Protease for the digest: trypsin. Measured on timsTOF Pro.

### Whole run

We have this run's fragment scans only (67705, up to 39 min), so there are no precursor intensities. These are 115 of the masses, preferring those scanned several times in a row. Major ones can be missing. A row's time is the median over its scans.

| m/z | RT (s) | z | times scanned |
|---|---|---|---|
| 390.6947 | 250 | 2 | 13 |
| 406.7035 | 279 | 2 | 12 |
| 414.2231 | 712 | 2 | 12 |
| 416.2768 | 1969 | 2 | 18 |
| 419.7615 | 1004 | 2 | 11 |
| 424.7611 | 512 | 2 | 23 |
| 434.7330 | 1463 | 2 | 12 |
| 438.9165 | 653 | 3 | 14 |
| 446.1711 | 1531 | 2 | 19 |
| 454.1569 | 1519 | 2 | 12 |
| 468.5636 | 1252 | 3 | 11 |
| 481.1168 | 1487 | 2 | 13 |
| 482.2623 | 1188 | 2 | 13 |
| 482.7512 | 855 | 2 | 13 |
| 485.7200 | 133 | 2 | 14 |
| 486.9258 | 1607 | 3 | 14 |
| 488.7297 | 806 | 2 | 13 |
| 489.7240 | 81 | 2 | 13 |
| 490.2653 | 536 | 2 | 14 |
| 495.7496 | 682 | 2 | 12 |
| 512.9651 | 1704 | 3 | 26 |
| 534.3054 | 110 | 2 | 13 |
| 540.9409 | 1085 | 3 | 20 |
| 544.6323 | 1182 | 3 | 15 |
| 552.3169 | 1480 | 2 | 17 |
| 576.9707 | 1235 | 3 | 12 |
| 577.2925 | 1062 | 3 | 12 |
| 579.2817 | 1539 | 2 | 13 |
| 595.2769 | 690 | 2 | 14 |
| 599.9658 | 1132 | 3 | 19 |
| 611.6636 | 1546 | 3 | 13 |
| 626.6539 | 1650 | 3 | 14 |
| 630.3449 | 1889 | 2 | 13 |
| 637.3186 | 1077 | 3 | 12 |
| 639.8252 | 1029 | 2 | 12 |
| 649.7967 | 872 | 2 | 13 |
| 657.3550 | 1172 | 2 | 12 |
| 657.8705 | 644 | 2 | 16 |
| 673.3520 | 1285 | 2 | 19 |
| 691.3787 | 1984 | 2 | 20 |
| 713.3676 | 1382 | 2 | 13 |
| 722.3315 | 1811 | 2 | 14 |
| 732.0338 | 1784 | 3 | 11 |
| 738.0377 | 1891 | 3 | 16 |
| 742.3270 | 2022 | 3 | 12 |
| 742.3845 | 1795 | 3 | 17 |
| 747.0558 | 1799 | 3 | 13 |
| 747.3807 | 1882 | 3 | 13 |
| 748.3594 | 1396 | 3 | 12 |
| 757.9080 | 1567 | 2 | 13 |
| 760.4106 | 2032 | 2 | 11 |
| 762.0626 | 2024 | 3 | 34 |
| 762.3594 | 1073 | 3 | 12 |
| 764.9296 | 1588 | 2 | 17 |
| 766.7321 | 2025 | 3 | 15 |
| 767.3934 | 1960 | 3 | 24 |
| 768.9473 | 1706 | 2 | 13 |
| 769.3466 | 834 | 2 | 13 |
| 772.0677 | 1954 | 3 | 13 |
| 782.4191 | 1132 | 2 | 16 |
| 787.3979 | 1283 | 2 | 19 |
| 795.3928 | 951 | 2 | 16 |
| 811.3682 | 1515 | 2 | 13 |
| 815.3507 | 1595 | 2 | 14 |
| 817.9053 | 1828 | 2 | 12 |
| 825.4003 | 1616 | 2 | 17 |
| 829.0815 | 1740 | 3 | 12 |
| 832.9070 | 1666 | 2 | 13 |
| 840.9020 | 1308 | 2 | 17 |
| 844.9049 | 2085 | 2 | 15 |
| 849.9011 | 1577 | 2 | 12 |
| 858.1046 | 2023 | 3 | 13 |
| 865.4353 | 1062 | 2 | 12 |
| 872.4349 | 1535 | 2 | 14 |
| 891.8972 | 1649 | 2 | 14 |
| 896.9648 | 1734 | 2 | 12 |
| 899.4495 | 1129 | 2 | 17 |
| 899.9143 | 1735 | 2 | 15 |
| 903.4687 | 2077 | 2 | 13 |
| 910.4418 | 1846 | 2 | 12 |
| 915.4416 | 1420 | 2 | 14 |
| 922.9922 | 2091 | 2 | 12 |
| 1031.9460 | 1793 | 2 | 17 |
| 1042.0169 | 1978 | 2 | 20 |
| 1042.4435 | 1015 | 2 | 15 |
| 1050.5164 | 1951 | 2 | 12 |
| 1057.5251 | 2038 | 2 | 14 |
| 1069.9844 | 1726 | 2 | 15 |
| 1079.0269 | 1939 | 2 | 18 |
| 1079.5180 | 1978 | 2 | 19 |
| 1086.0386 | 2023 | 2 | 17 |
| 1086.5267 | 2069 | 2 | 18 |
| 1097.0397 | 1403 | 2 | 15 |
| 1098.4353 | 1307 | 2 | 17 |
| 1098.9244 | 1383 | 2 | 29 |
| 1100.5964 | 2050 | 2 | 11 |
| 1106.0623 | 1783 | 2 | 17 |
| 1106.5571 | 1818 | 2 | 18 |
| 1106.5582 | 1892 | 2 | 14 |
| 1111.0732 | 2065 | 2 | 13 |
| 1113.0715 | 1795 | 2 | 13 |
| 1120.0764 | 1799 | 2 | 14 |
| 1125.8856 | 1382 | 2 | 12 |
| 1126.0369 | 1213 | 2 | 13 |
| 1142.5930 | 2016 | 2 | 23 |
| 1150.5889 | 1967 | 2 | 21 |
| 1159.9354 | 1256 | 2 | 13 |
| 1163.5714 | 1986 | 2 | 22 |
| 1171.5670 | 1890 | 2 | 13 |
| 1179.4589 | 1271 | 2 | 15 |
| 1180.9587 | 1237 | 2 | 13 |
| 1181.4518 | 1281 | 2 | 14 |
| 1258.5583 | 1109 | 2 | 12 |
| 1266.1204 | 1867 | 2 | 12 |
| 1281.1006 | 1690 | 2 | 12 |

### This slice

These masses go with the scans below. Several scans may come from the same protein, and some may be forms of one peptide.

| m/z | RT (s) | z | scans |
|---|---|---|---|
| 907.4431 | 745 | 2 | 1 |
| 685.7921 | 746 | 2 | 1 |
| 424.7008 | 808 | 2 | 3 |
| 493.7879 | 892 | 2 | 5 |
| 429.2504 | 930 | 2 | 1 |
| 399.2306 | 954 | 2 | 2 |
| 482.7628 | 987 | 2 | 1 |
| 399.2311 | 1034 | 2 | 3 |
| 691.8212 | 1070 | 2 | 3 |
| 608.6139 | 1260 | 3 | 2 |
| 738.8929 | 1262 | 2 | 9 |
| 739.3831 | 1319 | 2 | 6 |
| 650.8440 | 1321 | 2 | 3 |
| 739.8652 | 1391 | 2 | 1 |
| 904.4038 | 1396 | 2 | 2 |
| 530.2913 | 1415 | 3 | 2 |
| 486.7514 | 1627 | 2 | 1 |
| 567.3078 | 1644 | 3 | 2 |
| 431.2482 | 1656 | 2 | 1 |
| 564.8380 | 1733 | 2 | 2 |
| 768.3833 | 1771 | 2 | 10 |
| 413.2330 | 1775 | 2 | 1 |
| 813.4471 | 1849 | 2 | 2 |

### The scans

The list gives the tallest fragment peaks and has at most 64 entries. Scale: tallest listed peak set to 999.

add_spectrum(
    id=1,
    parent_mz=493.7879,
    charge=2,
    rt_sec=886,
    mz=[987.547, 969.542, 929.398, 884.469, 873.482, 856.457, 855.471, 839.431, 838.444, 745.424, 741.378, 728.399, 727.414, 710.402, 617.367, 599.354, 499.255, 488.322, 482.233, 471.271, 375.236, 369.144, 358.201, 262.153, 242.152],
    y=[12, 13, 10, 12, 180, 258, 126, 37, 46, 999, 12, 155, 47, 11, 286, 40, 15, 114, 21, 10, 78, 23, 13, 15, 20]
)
Peak annotations:
262.153	y2 +SR
375.236	y3 +L
488.322	y4 +L
617.367	y5 +E
745.424	y6 +Q
873.482	y7 +Q
242.152	b2 +LQ
499.255	b4 +QE
599.354	y5-H2O
727.414	y6-H2O
728.399	y6-NH3
855.471	y7-H2O
856.457	y7-NH3
482.233	b4-NH3
Candidate sequences:
#1 LQQELLSR: near certain, 99%
Source protein: MICOS complex subunit MIC60 (L917_04172, W2LN13)

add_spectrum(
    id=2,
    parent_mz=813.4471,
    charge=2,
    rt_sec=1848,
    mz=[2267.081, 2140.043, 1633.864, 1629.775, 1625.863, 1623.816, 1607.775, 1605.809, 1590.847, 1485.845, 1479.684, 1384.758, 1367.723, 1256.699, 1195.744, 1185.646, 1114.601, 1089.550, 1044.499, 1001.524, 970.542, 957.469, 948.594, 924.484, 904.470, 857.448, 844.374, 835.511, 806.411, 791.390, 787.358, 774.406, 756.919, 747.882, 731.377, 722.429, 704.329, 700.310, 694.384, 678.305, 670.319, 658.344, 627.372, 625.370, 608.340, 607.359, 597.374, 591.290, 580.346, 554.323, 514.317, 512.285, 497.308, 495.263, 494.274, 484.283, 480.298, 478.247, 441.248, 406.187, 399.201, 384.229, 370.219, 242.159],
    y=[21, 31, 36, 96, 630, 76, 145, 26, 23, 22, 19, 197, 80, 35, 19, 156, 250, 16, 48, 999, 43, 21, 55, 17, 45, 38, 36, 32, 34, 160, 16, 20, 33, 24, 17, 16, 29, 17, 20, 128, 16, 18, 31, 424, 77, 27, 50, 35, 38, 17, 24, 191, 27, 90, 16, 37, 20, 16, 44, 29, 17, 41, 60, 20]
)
Peak annotations: -
Candidate sequences: none found

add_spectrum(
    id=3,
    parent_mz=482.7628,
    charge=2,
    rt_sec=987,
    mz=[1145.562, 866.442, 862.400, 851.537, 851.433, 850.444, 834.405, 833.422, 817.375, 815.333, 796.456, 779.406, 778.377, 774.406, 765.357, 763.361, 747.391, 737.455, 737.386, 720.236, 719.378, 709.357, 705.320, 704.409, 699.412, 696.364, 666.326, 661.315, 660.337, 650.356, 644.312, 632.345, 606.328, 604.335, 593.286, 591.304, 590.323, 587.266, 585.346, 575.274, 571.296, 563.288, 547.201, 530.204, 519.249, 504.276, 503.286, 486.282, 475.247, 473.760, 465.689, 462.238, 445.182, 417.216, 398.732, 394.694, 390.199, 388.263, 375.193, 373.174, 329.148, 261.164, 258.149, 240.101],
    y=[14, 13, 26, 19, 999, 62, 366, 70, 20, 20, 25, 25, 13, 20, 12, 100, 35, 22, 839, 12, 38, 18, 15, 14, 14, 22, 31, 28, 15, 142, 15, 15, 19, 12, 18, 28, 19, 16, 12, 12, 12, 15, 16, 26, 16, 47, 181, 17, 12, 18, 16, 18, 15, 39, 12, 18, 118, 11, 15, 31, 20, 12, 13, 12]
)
Peak annotations:
375.193	y3 +AER
503.286	y4 +K
650.356	y5 +F
851.433	y8 +GSG
258.149	b3 +LGS
462.238	b5 +GF
590.323	b6 +K
632.345	y5-H2O
833.422	y8-H2O
834.405	y8-NH3
417.216	y8-H2O++
473.760	prec-H2O++
Candidate sequences:
#1 LGSGFKAER: long shot, 30%

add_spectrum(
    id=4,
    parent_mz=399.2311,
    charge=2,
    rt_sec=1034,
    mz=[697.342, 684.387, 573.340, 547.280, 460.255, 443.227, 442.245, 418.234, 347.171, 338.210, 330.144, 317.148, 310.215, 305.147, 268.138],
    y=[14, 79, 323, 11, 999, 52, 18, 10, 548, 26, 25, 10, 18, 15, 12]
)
Peak annotations:
460.255	y4
573.340	y5 +L
338.210	b3 +(pyro)-QLL
443.227	y4-NH3
310.215	a3
Candidate sequences:
#1 (pyro)-QLLGQQK: very likely, 90%

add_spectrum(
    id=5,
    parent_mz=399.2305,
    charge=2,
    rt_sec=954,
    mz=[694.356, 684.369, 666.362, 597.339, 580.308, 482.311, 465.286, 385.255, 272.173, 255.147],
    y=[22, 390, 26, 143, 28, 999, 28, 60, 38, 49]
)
Peak annotations:
272.173	y2 +PR
385.255	y3 +L
482.311	y4 +P
597.339	y5 +D
684.369	y6 +S
255.147	y2-NH3
465.286	y4-NH3
580.308	y5-NH3
666.362	y6-H2O
Candidate sequences:
#1 LSDPLPR: very likely, 90%

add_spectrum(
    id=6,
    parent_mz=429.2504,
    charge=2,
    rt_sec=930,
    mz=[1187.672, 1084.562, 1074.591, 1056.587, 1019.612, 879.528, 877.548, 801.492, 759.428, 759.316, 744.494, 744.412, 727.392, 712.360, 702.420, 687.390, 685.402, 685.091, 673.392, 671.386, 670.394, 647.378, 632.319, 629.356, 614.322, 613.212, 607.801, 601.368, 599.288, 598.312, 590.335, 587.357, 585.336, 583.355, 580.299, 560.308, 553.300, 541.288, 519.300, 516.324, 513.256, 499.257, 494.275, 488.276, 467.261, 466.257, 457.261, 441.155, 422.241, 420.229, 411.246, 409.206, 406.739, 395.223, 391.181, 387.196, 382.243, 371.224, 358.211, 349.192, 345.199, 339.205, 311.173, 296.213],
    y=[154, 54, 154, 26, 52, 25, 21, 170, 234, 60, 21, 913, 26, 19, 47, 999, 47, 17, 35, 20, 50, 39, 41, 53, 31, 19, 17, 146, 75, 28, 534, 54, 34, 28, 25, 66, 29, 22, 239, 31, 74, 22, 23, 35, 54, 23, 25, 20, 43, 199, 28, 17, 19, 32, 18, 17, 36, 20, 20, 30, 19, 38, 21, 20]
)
Peak annotations: -
Candidate sequences: no peptide assigned

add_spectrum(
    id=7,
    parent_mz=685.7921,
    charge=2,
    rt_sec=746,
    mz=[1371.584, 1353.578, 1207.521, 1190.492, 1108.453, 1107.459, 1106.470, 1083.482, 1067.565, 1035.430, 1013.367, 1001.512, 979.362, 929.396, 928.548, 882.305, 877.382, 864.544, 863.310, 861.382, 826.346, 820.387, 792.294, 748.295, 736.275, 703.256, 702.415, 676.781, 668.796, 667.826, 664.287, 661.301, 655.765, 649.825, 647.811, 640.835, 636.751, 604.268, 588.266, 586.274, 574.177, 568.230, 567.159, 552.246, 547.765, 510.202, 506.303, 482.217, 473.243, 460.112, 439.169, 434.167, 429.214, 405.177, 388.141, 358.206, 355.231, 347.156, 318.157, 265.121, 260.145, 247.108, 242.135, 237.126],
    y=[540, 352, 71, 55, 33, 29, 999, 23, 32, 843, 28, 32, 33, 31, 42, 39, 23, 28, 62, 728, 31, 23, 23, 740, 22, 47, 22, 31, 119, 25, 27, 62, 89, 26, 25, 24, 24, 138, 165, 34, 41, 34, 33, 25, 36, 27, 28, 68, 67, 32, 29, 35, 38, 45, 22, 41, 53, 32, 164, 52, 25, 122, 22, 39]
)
Peak annotations:
358.206	y3 +NPK
473.243	y4 +D
588.266	y5 +D
748.295	y6 +C(cam)
861.382	y7 +L
1035.430	y8 +C(pam)
1106.470	y9 +A
1207.521	y10 +T
604.268	y10++
265.121	b2 +YT
510.202	b4 +AC(pam)
1013.367	b8
1190.492	y10-NH3
247.108	b2-H2O
237.126	a2
676.781	prec-H2O++
Candidate sequences:
#1 YTAC(pam)LC(cam)DDNPK: very likely, 90%

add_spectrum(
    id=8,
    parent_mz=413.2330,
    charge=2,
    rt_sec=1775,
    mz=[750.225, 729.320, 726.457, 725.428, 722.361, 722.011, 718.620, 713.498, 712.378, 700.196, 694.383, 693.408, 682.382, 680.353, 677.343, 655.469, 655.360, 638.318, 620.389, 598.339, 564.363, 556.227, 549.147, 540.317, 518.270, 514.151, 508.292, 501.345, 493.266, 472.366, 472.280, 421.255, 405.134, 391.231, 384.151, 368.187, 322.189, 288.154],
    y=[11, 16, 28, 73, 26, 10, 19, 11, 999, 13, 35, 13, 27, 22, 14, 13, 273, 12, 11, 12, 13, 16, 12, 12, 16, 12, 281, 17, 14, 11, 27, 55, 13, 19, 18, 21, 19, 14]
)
Peak annotations:
421.255	y3 +FVR
508.292	y4 +S
655.360	y5 +F
712.378	y6 +G
638.318	y5-NH3
Candidate sequences:
#1 LGFSFVR: toss-up, 40%
#2 IGFSFVR: toss-up, 40%
The sequence fits with Ile and with Leu.

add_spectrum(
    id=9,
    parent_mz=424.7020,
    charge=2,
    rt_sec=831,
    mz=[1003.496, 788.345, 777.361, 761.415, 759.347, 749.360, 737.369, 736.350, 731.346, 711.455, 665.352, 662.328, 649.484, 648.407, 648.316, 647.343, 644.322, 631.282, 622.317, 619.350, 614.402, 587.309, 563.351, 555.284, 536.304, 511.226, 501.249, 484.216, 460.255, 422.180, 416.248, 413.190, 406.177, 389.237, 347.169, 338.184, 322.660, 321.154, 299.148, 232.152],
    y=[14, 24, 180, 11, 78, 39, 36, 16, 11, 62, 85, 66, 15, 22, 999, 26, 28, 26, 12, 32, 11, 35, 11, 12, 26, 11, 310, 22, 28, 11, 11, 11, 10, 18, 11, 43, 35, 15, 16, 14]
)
Peak annotations:
347.169	y3 +GDR
460.255	y4 +L
648.316	y6 +MG
777.361	y7 +E
631.282	y6-NH3
759.347	y7-H2O
484.216	b5-H2O
Candidate sequences:
#1 AEMGLGDR: likely, 65%

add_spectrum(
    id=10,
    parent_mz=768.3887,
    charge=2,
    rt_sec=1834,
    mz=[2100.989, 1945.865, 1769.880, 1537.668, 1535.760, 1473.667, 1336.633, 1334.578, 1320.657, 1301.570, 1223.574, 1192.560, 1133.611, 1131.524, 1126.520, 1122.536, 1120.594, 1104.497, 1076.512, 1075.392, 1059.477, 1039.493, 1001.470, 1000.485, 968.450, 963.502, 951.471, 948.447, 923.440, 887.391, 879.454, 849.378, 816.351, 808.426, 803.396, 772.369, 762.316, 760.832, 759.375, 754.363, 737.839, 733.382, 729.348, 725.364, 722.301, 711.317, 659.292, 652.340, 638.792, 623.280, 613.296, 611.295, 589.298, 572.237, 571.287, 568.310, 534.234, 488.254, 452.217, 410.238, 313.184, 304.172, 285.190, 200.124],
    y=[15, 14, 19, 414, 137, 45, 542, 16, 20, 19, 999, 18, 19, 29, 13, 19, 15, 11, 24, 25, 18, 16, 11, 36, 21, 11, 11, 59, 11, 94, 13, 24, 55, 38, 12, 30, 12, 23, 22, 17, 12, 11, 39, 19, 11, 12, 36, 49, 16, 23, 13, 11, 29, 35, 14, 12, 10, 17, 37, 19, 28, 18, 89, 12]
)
Peak annotations: -
Candidate sequences: no reliable match

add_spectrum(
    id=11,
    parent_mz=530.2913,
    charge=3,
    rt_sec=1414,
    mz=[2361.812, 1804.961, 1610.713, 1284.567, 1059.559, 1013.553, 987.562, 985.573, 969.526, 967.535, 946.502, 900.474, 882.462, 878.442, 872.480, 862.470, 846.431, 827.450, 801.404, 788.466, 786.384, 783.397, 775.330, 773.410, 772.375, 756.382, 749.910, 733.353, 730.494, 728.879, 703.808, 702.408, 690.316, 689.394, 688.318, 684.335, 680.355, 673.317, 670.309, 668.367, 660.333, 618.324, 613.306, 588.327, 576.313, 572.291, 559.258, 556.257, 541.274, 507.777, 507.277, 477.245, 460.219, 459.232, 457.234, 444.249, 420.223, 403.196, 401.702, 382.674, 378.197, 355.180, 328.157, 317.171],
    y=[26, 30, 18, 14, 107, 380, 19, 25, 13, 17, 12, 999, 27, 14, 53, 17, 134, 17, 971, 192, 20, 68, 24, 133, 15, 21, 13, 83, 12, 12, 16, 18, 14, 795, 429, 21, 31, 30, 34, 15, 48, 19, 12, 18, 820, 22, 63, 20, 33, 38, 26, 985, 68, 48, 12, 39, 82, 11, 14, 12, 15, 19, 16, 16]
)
Peak annotations:
420.223	y4
477.245	y5 +G
576.313	y6 +V
689.394	y7 +L
788.466	y8 +V
444.249	b4
688.318	b6 +DE
801.404	b7 +I
900.474	b8 +V
1013.553	b9 +L
507.277	b9++
403.196	y4-NH3
459.232	y5-H2O
460.219	y5-NH3
328.157	b3-NH3
670.309	b6-H2O
783.397	b7-H2O
882.462	b8-H2O
773.410	a7
872.480	a8
457.234	internal-VDEI
Candidate sequences:
#1 KSEVDEIVLVGGSTR: likely, 70%
#2 KSDIDEIVLVGGSTR: long shot, 20%
More than one sequence is compatible with the scan.

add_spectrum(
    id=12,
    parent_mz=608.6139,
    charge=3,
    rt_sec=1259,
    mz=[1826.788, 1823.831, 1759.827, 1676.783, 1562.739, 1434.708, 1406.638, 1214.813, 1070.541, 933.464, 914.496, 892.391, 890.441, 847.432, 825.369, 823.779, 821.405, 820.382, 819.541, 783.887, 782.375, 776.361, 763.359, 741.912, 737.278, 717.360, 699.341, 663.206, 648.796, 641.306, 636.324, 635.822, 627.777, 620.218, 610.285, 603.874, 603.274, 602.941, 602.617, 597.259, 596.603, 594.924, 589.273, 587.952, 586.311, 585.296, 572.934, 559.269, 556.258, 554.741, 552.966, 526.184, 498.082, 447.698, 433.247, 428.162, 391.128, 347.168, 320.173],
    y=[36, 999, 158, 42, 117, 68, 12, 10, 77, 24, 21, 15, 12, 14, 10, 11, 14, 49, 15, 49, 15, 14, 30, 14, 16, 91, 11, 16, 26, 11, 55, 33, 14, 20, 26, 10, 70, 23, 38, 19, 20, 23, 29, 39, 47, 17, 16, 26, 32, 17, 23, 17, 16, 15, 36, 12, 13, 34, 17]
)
Peak annotations:
347.168	y3 +GDR
763.359	y7
820.382	y8 +G
933.464	y9 +L
1070.541	y10 +H
585.296	y11++ +V
635.822	y12++ +T
717.360	y13++ +Y
1562.739	y14 +E
1676.783	y15 +N
391.128	b3 +M(ox)NE
825.369	b15++
737.278	b6-NH3
602.617	prec-H2O+++
602.941	prec-NH3+++
1823.831	prec
Candidate sequences:
#1 M(ox)NEYTVHLGSDTLGDR: near certain, 99%

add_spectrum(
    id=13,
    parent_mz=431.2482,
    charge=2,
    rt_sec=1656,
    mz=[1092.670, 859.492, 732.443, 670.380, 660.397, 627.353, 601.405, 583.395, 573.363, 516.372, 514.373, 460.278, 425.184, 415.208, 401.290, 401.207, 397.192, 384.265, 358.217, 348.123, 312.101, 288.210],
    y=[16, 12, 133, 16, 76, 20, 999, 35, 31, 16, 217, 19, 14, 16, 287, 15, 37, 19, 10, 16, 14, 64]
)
Peak annotations:
401.290	y3 +LLR
514.373	y4 +I
601.405	y5 +S
348.123	b3 +(ac)-M(ox)AS
384.265	y3-NH3
583.395	y5-H2O
Candidate sequences:
#1 (ac)-M(ox)ASILLR: toss-up, 60%

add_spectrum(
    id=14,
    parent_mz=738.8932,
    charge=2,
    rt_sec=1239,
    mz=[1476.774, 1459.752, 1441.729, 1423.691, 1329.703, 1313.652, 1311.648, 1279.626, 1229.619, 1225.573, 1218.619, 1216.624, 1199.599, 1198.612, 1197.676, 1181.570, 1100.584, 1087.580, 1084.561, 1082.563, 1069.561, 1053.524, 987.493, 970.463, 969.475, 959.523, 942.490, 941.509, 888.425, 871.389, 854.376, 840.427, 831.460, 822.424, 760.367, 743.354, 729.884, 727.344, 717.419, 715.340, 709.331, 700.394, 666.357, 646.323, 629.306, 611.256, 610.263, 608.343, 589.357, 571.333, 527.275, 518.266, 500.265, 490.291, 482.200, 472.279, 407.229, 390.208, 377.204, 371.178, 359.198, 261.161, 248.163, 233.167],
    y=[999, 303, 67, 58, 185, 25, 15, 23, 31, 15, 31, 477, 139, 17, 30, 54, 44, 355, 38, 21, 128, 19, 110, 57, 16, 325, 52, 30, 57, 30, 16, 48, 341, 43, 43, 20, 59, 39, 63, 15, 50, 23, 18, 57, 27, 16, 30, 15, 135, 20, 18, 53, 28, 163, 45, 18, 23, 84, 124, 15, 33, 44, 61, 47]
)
Peak annotations:
248.163	y2 +TK
377.204	y3 +E
490.291	y4 +L
589.357	y5 +V
717.419	y6 +Q
831.460	y7 +N
959.523	y8 +Q
1087.580	y9 +Q
1216.624	y10 +E
1329.703	y11 +L
261.161	b2 +FL
390.208	b3 +E
518.266	b4 +Q
646.323	b5 +Q
760.367	b6 +N
888.425	b7 +Q
987.493	b8 +V
1100.584	b9 +L
1229.619	b10 +E
359.198	y3-H2O
472.279	y4-H2O
700.394	y6-NH3
407.229	y7-H2O++
941.509	y8-H2O
942.490	y8-NH3
1069.561	y9-H2O
1198.612	y10-H2O
1199.599	y10-NH3
629.306	b5-NH3
871.389	b7-NH3
969.475	b8-H2O
970.463	b8-NH3
1082.563	b9-H2O
1313.652	b11-NH3
233.167	a2
729.884	prec-H2O++
1476.774	prec
Candidate sequences:
#1 FLEQQNQVLETK: near certain, 99%

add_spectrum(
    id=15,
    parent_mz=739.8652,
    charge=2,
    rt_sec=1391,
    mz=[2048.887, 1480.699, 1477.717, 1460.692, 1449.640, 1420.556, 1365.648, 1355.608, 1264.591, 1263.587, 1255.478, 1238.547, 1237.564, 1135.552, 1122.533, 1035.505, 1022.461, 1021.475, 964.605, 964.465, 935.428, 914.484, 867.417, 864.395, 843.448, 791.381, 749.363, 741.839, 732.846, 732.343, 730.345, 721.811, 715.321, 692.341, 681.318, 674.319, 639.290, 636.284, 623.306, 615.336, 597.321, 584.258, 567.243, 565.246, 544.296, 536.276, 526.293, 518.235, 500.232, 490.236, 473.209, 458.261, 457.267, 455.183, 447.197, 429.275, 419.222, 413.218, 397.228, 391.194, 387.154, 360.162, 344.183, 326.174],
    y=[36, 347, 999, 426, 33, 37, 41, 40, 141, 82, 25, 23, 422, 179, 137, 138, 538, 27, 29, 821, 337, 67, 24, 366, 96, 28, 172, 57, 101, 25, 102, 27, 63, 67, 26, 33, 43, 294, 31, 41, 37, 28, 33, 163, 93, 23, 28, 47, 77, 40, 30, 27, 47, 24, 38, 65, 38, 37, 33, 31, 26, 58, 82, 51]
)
Peak annotations: -
Candidate sequences: no reliable match

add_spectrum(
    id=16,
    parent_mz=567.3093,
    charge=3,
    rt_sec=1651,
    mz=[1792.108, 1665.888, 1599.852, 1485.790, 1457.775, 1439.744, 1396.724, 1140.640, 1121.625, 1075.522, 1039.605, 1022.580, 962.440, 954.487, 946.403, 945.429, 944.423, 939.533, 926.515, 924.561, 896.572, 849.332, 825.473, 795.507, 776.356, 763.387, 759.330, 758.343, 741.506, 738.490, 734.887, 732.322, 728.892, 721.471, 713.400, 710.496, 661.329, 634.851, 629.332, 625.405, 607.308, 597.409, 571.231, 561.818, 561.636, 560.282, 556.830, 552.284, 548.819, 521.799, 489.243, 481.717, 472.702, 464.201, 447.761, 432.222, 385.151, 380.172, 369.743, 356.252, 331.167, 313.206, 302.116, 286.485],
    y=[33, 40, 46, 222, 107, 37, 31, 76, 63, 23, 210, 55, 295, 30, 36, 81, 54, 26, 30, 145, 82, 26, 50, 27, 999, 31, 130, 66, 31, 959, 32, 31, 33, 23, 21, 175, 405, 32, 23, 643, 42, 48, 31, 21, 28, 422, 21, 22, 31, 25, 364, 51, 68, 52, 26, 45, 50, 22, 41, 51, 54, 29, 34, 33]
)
Peak annotations:
432.222	y3 +QER
489.243	y4 +G
560.282	y5 +A
661.329	y6 +T
331.167	y6++
776.356	y7 +D
962.440	y8 +W
481.717	y8++
1075.522	y9 +I
625.405	b5
313.206	b5++
738.490	b6 +I
924.561	b7 +W
1039.605	b8 +D
1140.640	b9 +T
634.851	b11++ +AG
758.343	y7-H2O
759.330	y7-NH3
380.172	y7-NH3++
944.423	y8-H2O
721.471	b6-NH3
1022.580	b8-NH3
561.818	b9-H2O++
561.636	prec-NH3+++
302.116	internal-WD
Candidate sequences:
#1 RVKLQIWDTAGQER: very likely, 90%

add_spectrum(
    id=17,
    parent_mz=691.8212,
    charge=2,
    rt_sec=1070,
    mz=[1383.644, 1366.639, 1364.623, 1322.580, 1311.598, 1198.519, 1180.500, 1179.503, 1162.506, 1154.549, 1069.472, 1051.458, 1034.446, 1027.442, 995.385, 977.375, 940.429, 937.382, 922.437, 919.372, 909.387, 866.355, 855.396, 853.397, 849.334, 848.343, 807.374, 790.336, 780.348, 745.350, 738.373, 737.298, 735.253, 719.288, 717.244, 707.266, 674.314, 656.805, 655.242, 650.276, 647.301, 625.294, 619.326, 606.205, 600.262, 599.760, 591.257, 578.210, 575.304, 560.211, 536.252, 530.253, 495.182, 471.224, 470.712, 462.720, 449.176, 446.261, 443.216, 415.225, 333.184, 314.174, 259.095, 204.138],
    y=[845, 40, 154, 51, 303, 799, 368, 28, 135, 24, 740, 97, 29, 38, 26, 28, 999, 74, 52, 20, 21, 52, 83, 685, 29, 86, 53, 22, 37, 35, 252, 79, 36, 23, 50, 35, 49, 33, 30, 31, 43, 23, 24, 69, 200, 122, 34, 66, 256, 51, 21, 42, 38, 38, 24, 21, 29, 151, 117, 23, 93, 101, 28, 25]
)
Peak annotations: -
Candidate sequences: none found

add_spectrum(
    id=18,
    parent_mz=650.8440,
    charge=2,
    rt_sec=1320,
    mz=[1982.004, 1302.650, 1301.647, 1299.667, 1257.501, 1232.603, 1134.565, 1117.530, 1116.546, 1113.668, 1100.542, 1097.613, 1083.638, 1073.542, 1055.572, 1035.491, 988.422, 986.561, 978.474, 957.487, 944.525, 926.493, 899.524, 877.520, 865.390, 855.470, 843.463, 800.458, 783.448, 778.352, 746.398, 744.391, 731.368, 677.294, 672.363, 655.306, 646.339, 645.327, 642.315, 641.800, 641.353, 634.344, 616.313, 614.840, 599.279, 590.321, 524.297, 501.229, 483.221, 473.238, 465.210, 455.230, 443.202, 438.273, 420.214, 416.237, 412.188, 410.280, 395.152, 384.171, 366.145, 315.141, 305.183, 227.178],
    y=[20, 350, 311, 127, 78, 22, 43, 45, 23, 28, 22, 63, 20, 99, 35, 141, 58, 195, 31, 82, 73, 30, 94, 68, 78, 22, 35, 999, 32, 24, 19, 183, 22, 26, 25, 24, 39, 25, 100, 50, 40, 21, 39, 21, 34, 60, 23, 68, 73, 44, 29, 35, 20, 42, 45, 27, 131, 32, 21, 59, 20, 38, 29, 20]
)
Peak annotations:
420.214	y4
590.321	y6 +VA
800.458	y8 +PI
1073.542	y11 +GTD
501.229	b5
473.238	y5-H2O
483.221	b5-H2O
Candidate sequences:
#1 LNGTDPIVAADSK: very likely, 90%

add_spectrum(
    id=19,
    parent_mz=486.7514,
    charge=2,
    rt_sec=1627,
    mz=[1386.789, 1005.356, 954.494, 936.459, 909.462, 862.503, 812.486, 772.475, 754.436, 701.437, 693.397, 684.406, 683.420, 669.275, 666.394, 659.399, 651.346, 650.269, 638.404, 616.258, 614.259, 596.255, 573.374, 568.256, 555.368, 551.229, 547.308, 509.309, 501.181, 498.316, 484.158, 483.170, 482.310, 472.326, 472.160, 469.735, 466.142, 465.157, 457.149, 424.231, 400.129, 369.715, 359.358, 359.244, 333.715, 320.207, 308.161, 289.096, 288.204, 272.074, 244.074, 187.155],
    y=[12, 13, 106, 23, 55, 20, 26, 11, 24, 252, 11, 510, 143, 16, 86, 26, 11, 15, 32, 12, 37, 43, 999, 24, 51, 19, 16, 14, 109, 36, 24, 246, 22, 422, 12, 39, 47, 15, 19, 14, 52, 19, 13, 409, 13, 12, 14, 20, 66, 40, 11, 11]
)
Peak annotations:
288.204	y2 +LR
359.244	y3 +A
472.326	y4 +L
501.181	b4
614.259	b5 +L
483.170	b4-H2O
484.158	b4-NH3
596.255	b5-H2O
Candidate sequences:
#1 EPC(cam)NLALR: long shot, 30%
#2 EC(cam)PNLALR: long shot, 5%
The order of two neighbouring residues is in doubt.

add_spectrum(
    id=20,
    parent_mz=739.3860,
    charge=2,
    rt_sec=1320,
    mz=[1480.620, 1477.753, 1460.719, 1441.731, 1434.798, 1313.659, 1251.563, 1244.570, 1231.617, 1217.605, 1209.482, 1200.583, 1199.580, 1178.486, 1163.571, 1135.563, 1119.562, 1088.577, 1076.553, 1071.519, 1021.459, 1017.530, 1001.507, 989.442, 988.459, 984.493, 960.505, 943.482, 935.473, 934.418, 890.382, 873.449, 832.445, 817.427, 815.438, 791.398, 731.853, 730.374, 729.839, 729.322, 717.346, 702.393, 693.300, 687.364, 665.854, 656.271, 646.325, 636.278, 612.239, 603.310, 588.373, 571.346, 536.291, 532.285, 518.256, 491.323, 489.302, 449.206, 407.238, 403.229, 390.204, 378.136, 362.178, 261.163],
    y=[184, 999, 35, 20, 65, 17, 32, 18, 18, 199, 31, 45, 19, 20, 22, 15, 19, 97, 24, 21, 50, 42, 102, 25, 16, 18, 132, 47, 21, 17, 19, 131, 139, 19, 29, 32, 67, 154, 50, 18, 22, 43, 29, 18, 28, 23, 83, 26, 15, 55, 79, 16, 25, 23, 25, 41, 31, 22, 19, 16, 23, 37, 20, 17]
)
Relative to scan 14, this peptide measures about 0.99 Da heavier. Recurring here: that scan's b2, b3, b4 and b5. Moved by the same mass: scan 14's b8 to 988.459, y7 to 832.445, y8 to 960.505, y9 to 1088.577, y10 to 1217.605.
Peak annotations:
832.445	y7
960.505	y8 +Q
1088.577	y9 +Q
1217.605	y10 +E
665.854	y11++ +L
261.163	b2 +FL
390.204	b3 +E
518.256	b4 +Q
646.325	b5 +Q
988.459	b8 +NQ(deam)V
571.346	y5-H2O
943.482	y8-NH3
1071.519	y9-NH3
1199.580	y10-H2O
1200.583	y10-NH3
1313.659	b11-H2O
730.374	prec-H2O++
1477.753	prec
Candidate sequences:
#1 FLEQQNQ(deam)VLETK: likely, 65%
#2 FLEQQN(deam)QVLETK: long shot, 30%
These differ only in where the modification sits.

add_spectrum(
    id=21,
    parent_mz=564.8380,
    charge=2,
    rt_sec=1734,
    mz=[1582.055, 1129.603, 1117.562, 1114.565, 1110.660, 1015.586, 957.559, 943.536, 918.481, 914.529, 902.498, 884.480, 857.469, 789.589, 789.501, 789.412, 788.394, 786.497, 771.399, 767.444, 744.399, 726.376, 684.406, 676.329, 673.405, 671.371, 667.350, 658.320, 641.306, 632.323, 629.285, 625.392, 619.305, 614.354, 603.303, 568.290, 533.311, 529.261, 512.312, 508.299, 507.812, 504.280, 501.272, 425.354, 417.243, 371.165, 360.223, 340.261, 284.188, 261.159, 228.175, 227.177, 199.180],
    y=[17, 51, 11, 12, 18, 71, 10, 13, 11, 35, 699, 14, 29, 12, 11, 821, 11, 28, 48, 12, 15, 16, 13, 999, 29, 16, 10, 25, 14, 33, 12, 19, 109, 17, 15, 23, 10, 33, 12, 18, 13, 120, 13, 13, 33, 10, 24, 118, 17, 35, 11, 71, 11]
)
Peak annotations:
417.243	y4
504.280	y5 +S
619.305	y6 +D
676.329	y7 +G
789.412	y8 +I
902.498	y9 +L
1015.586	y10 +I
508.299	y10++
227.177	b2 +II
340.261	b3 +L
625.392	b6 +IGD
658.320	y7-H2O
771.399	y8-H2O
884.480	y9-H2O
199.180	a2
Candidate sequences:
#1 IILIGDSNVGK: near certain, 99%

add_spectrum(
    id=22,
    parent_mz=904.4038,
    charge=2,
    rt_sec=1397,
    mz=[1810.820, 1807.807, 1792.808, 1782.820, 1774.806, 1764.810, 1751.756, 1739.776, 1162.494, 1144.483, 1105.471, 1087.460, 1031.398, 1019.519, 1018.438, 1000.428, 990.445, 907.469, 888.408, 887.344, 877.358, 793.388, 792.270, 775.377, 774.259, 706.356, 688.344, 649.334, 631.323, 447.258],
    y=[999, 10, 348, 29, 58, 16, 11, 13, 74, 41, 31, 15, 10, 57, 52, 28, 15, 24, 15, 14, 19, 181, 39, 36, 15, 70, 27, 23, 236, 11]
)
Peak annotations:
1087.460	b10-NH3
Candidate sequences:
#1 SNLC(cam)ALC(cam)IGDEQGENK: long shot, 35%

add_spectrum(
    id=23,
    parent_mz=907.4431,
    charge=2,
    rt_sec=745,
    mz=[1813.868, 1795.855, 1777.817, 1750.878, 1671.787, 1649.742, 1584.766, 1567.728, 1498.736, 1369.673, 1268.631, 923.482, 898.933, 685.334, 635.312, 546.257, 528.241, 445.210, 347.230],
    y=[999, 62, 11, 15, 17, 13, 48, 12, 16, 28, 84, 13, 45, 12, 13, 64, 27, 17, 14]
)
Peak annotations:
347.230	y3 +TVK
923.482	y8
1268.631	y11 +PTM(ox)
1369.673	y12 +T
685.334	y12++
1584.766	y14 +SQ
1671.787	y15 +S
445.210	b5
546.257	b6 +T
1567.728	y14-NH3
528.241	b6-H2O
1649.742	b16-H2O
898.933	prec-NH3++
1813.868	prec
Candidate sequences:
#1 AASSQTPTM(ox)C(pam)TTTVTVK: long shot, 35%

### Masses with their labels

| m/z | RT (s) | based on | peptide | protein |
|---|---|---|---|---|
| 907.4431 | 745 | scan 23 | AASSQTPTM(ox)C(pam)TTTVTVK (only a guess) | - |
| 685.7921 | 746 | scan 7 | YTAC(pam)LC(cam)DDNPK | - |
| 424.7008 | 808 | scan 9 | AEMGLGDR (uncertain) | - |
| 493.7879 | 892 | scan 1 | LQQELLSR | MICOS complex subunit MIC60 (W2LN13) |
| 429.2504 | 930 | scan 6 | unassigned | - |
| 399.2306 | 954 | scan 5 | LSDPLPR | - |
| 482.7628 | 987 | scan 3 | LGSGFKAER (only a guess) | - |
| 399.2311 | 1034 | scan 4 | (pyro)-QLLGQQK | - |
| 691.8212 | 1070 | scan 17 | unassigned | - |
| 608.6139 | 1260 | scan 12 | M(ox)NEYTVHLGSDTLGDR | - |
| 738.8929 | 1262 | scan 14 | FLEQQNQVLETK | - |
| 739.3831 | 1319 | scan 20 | FLEQQNQ(deam)VLETK (site uncertain) | - |
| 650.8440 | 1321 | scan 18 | LNGTDPIVAADSK | - |
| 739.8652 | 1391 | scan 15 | unassigned | - |
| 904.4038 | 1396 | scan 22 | SNLC(cam)ALC(cam)IGDEQGENK (only a guess) | - |
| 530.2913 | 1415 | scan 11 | KSEVDEIVLVGGSTR (uncertain) | - |
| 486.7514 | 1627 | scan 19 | EPC(cam)NLALR (only a guess) | - |
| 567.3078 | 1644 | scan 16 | RVKLQIWDTAGQER | - |
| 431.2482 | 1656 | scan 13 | (ac)-M(ox)ASILLR (uncertain) | - |
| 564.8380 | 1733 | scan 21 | IILIGDSNVGK | - |
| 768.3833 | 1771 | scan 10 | unassigned | - |
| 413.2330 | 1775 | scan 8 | LGFSFVR (only a guess) | - |
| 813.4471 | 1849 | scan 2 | unassigned | - |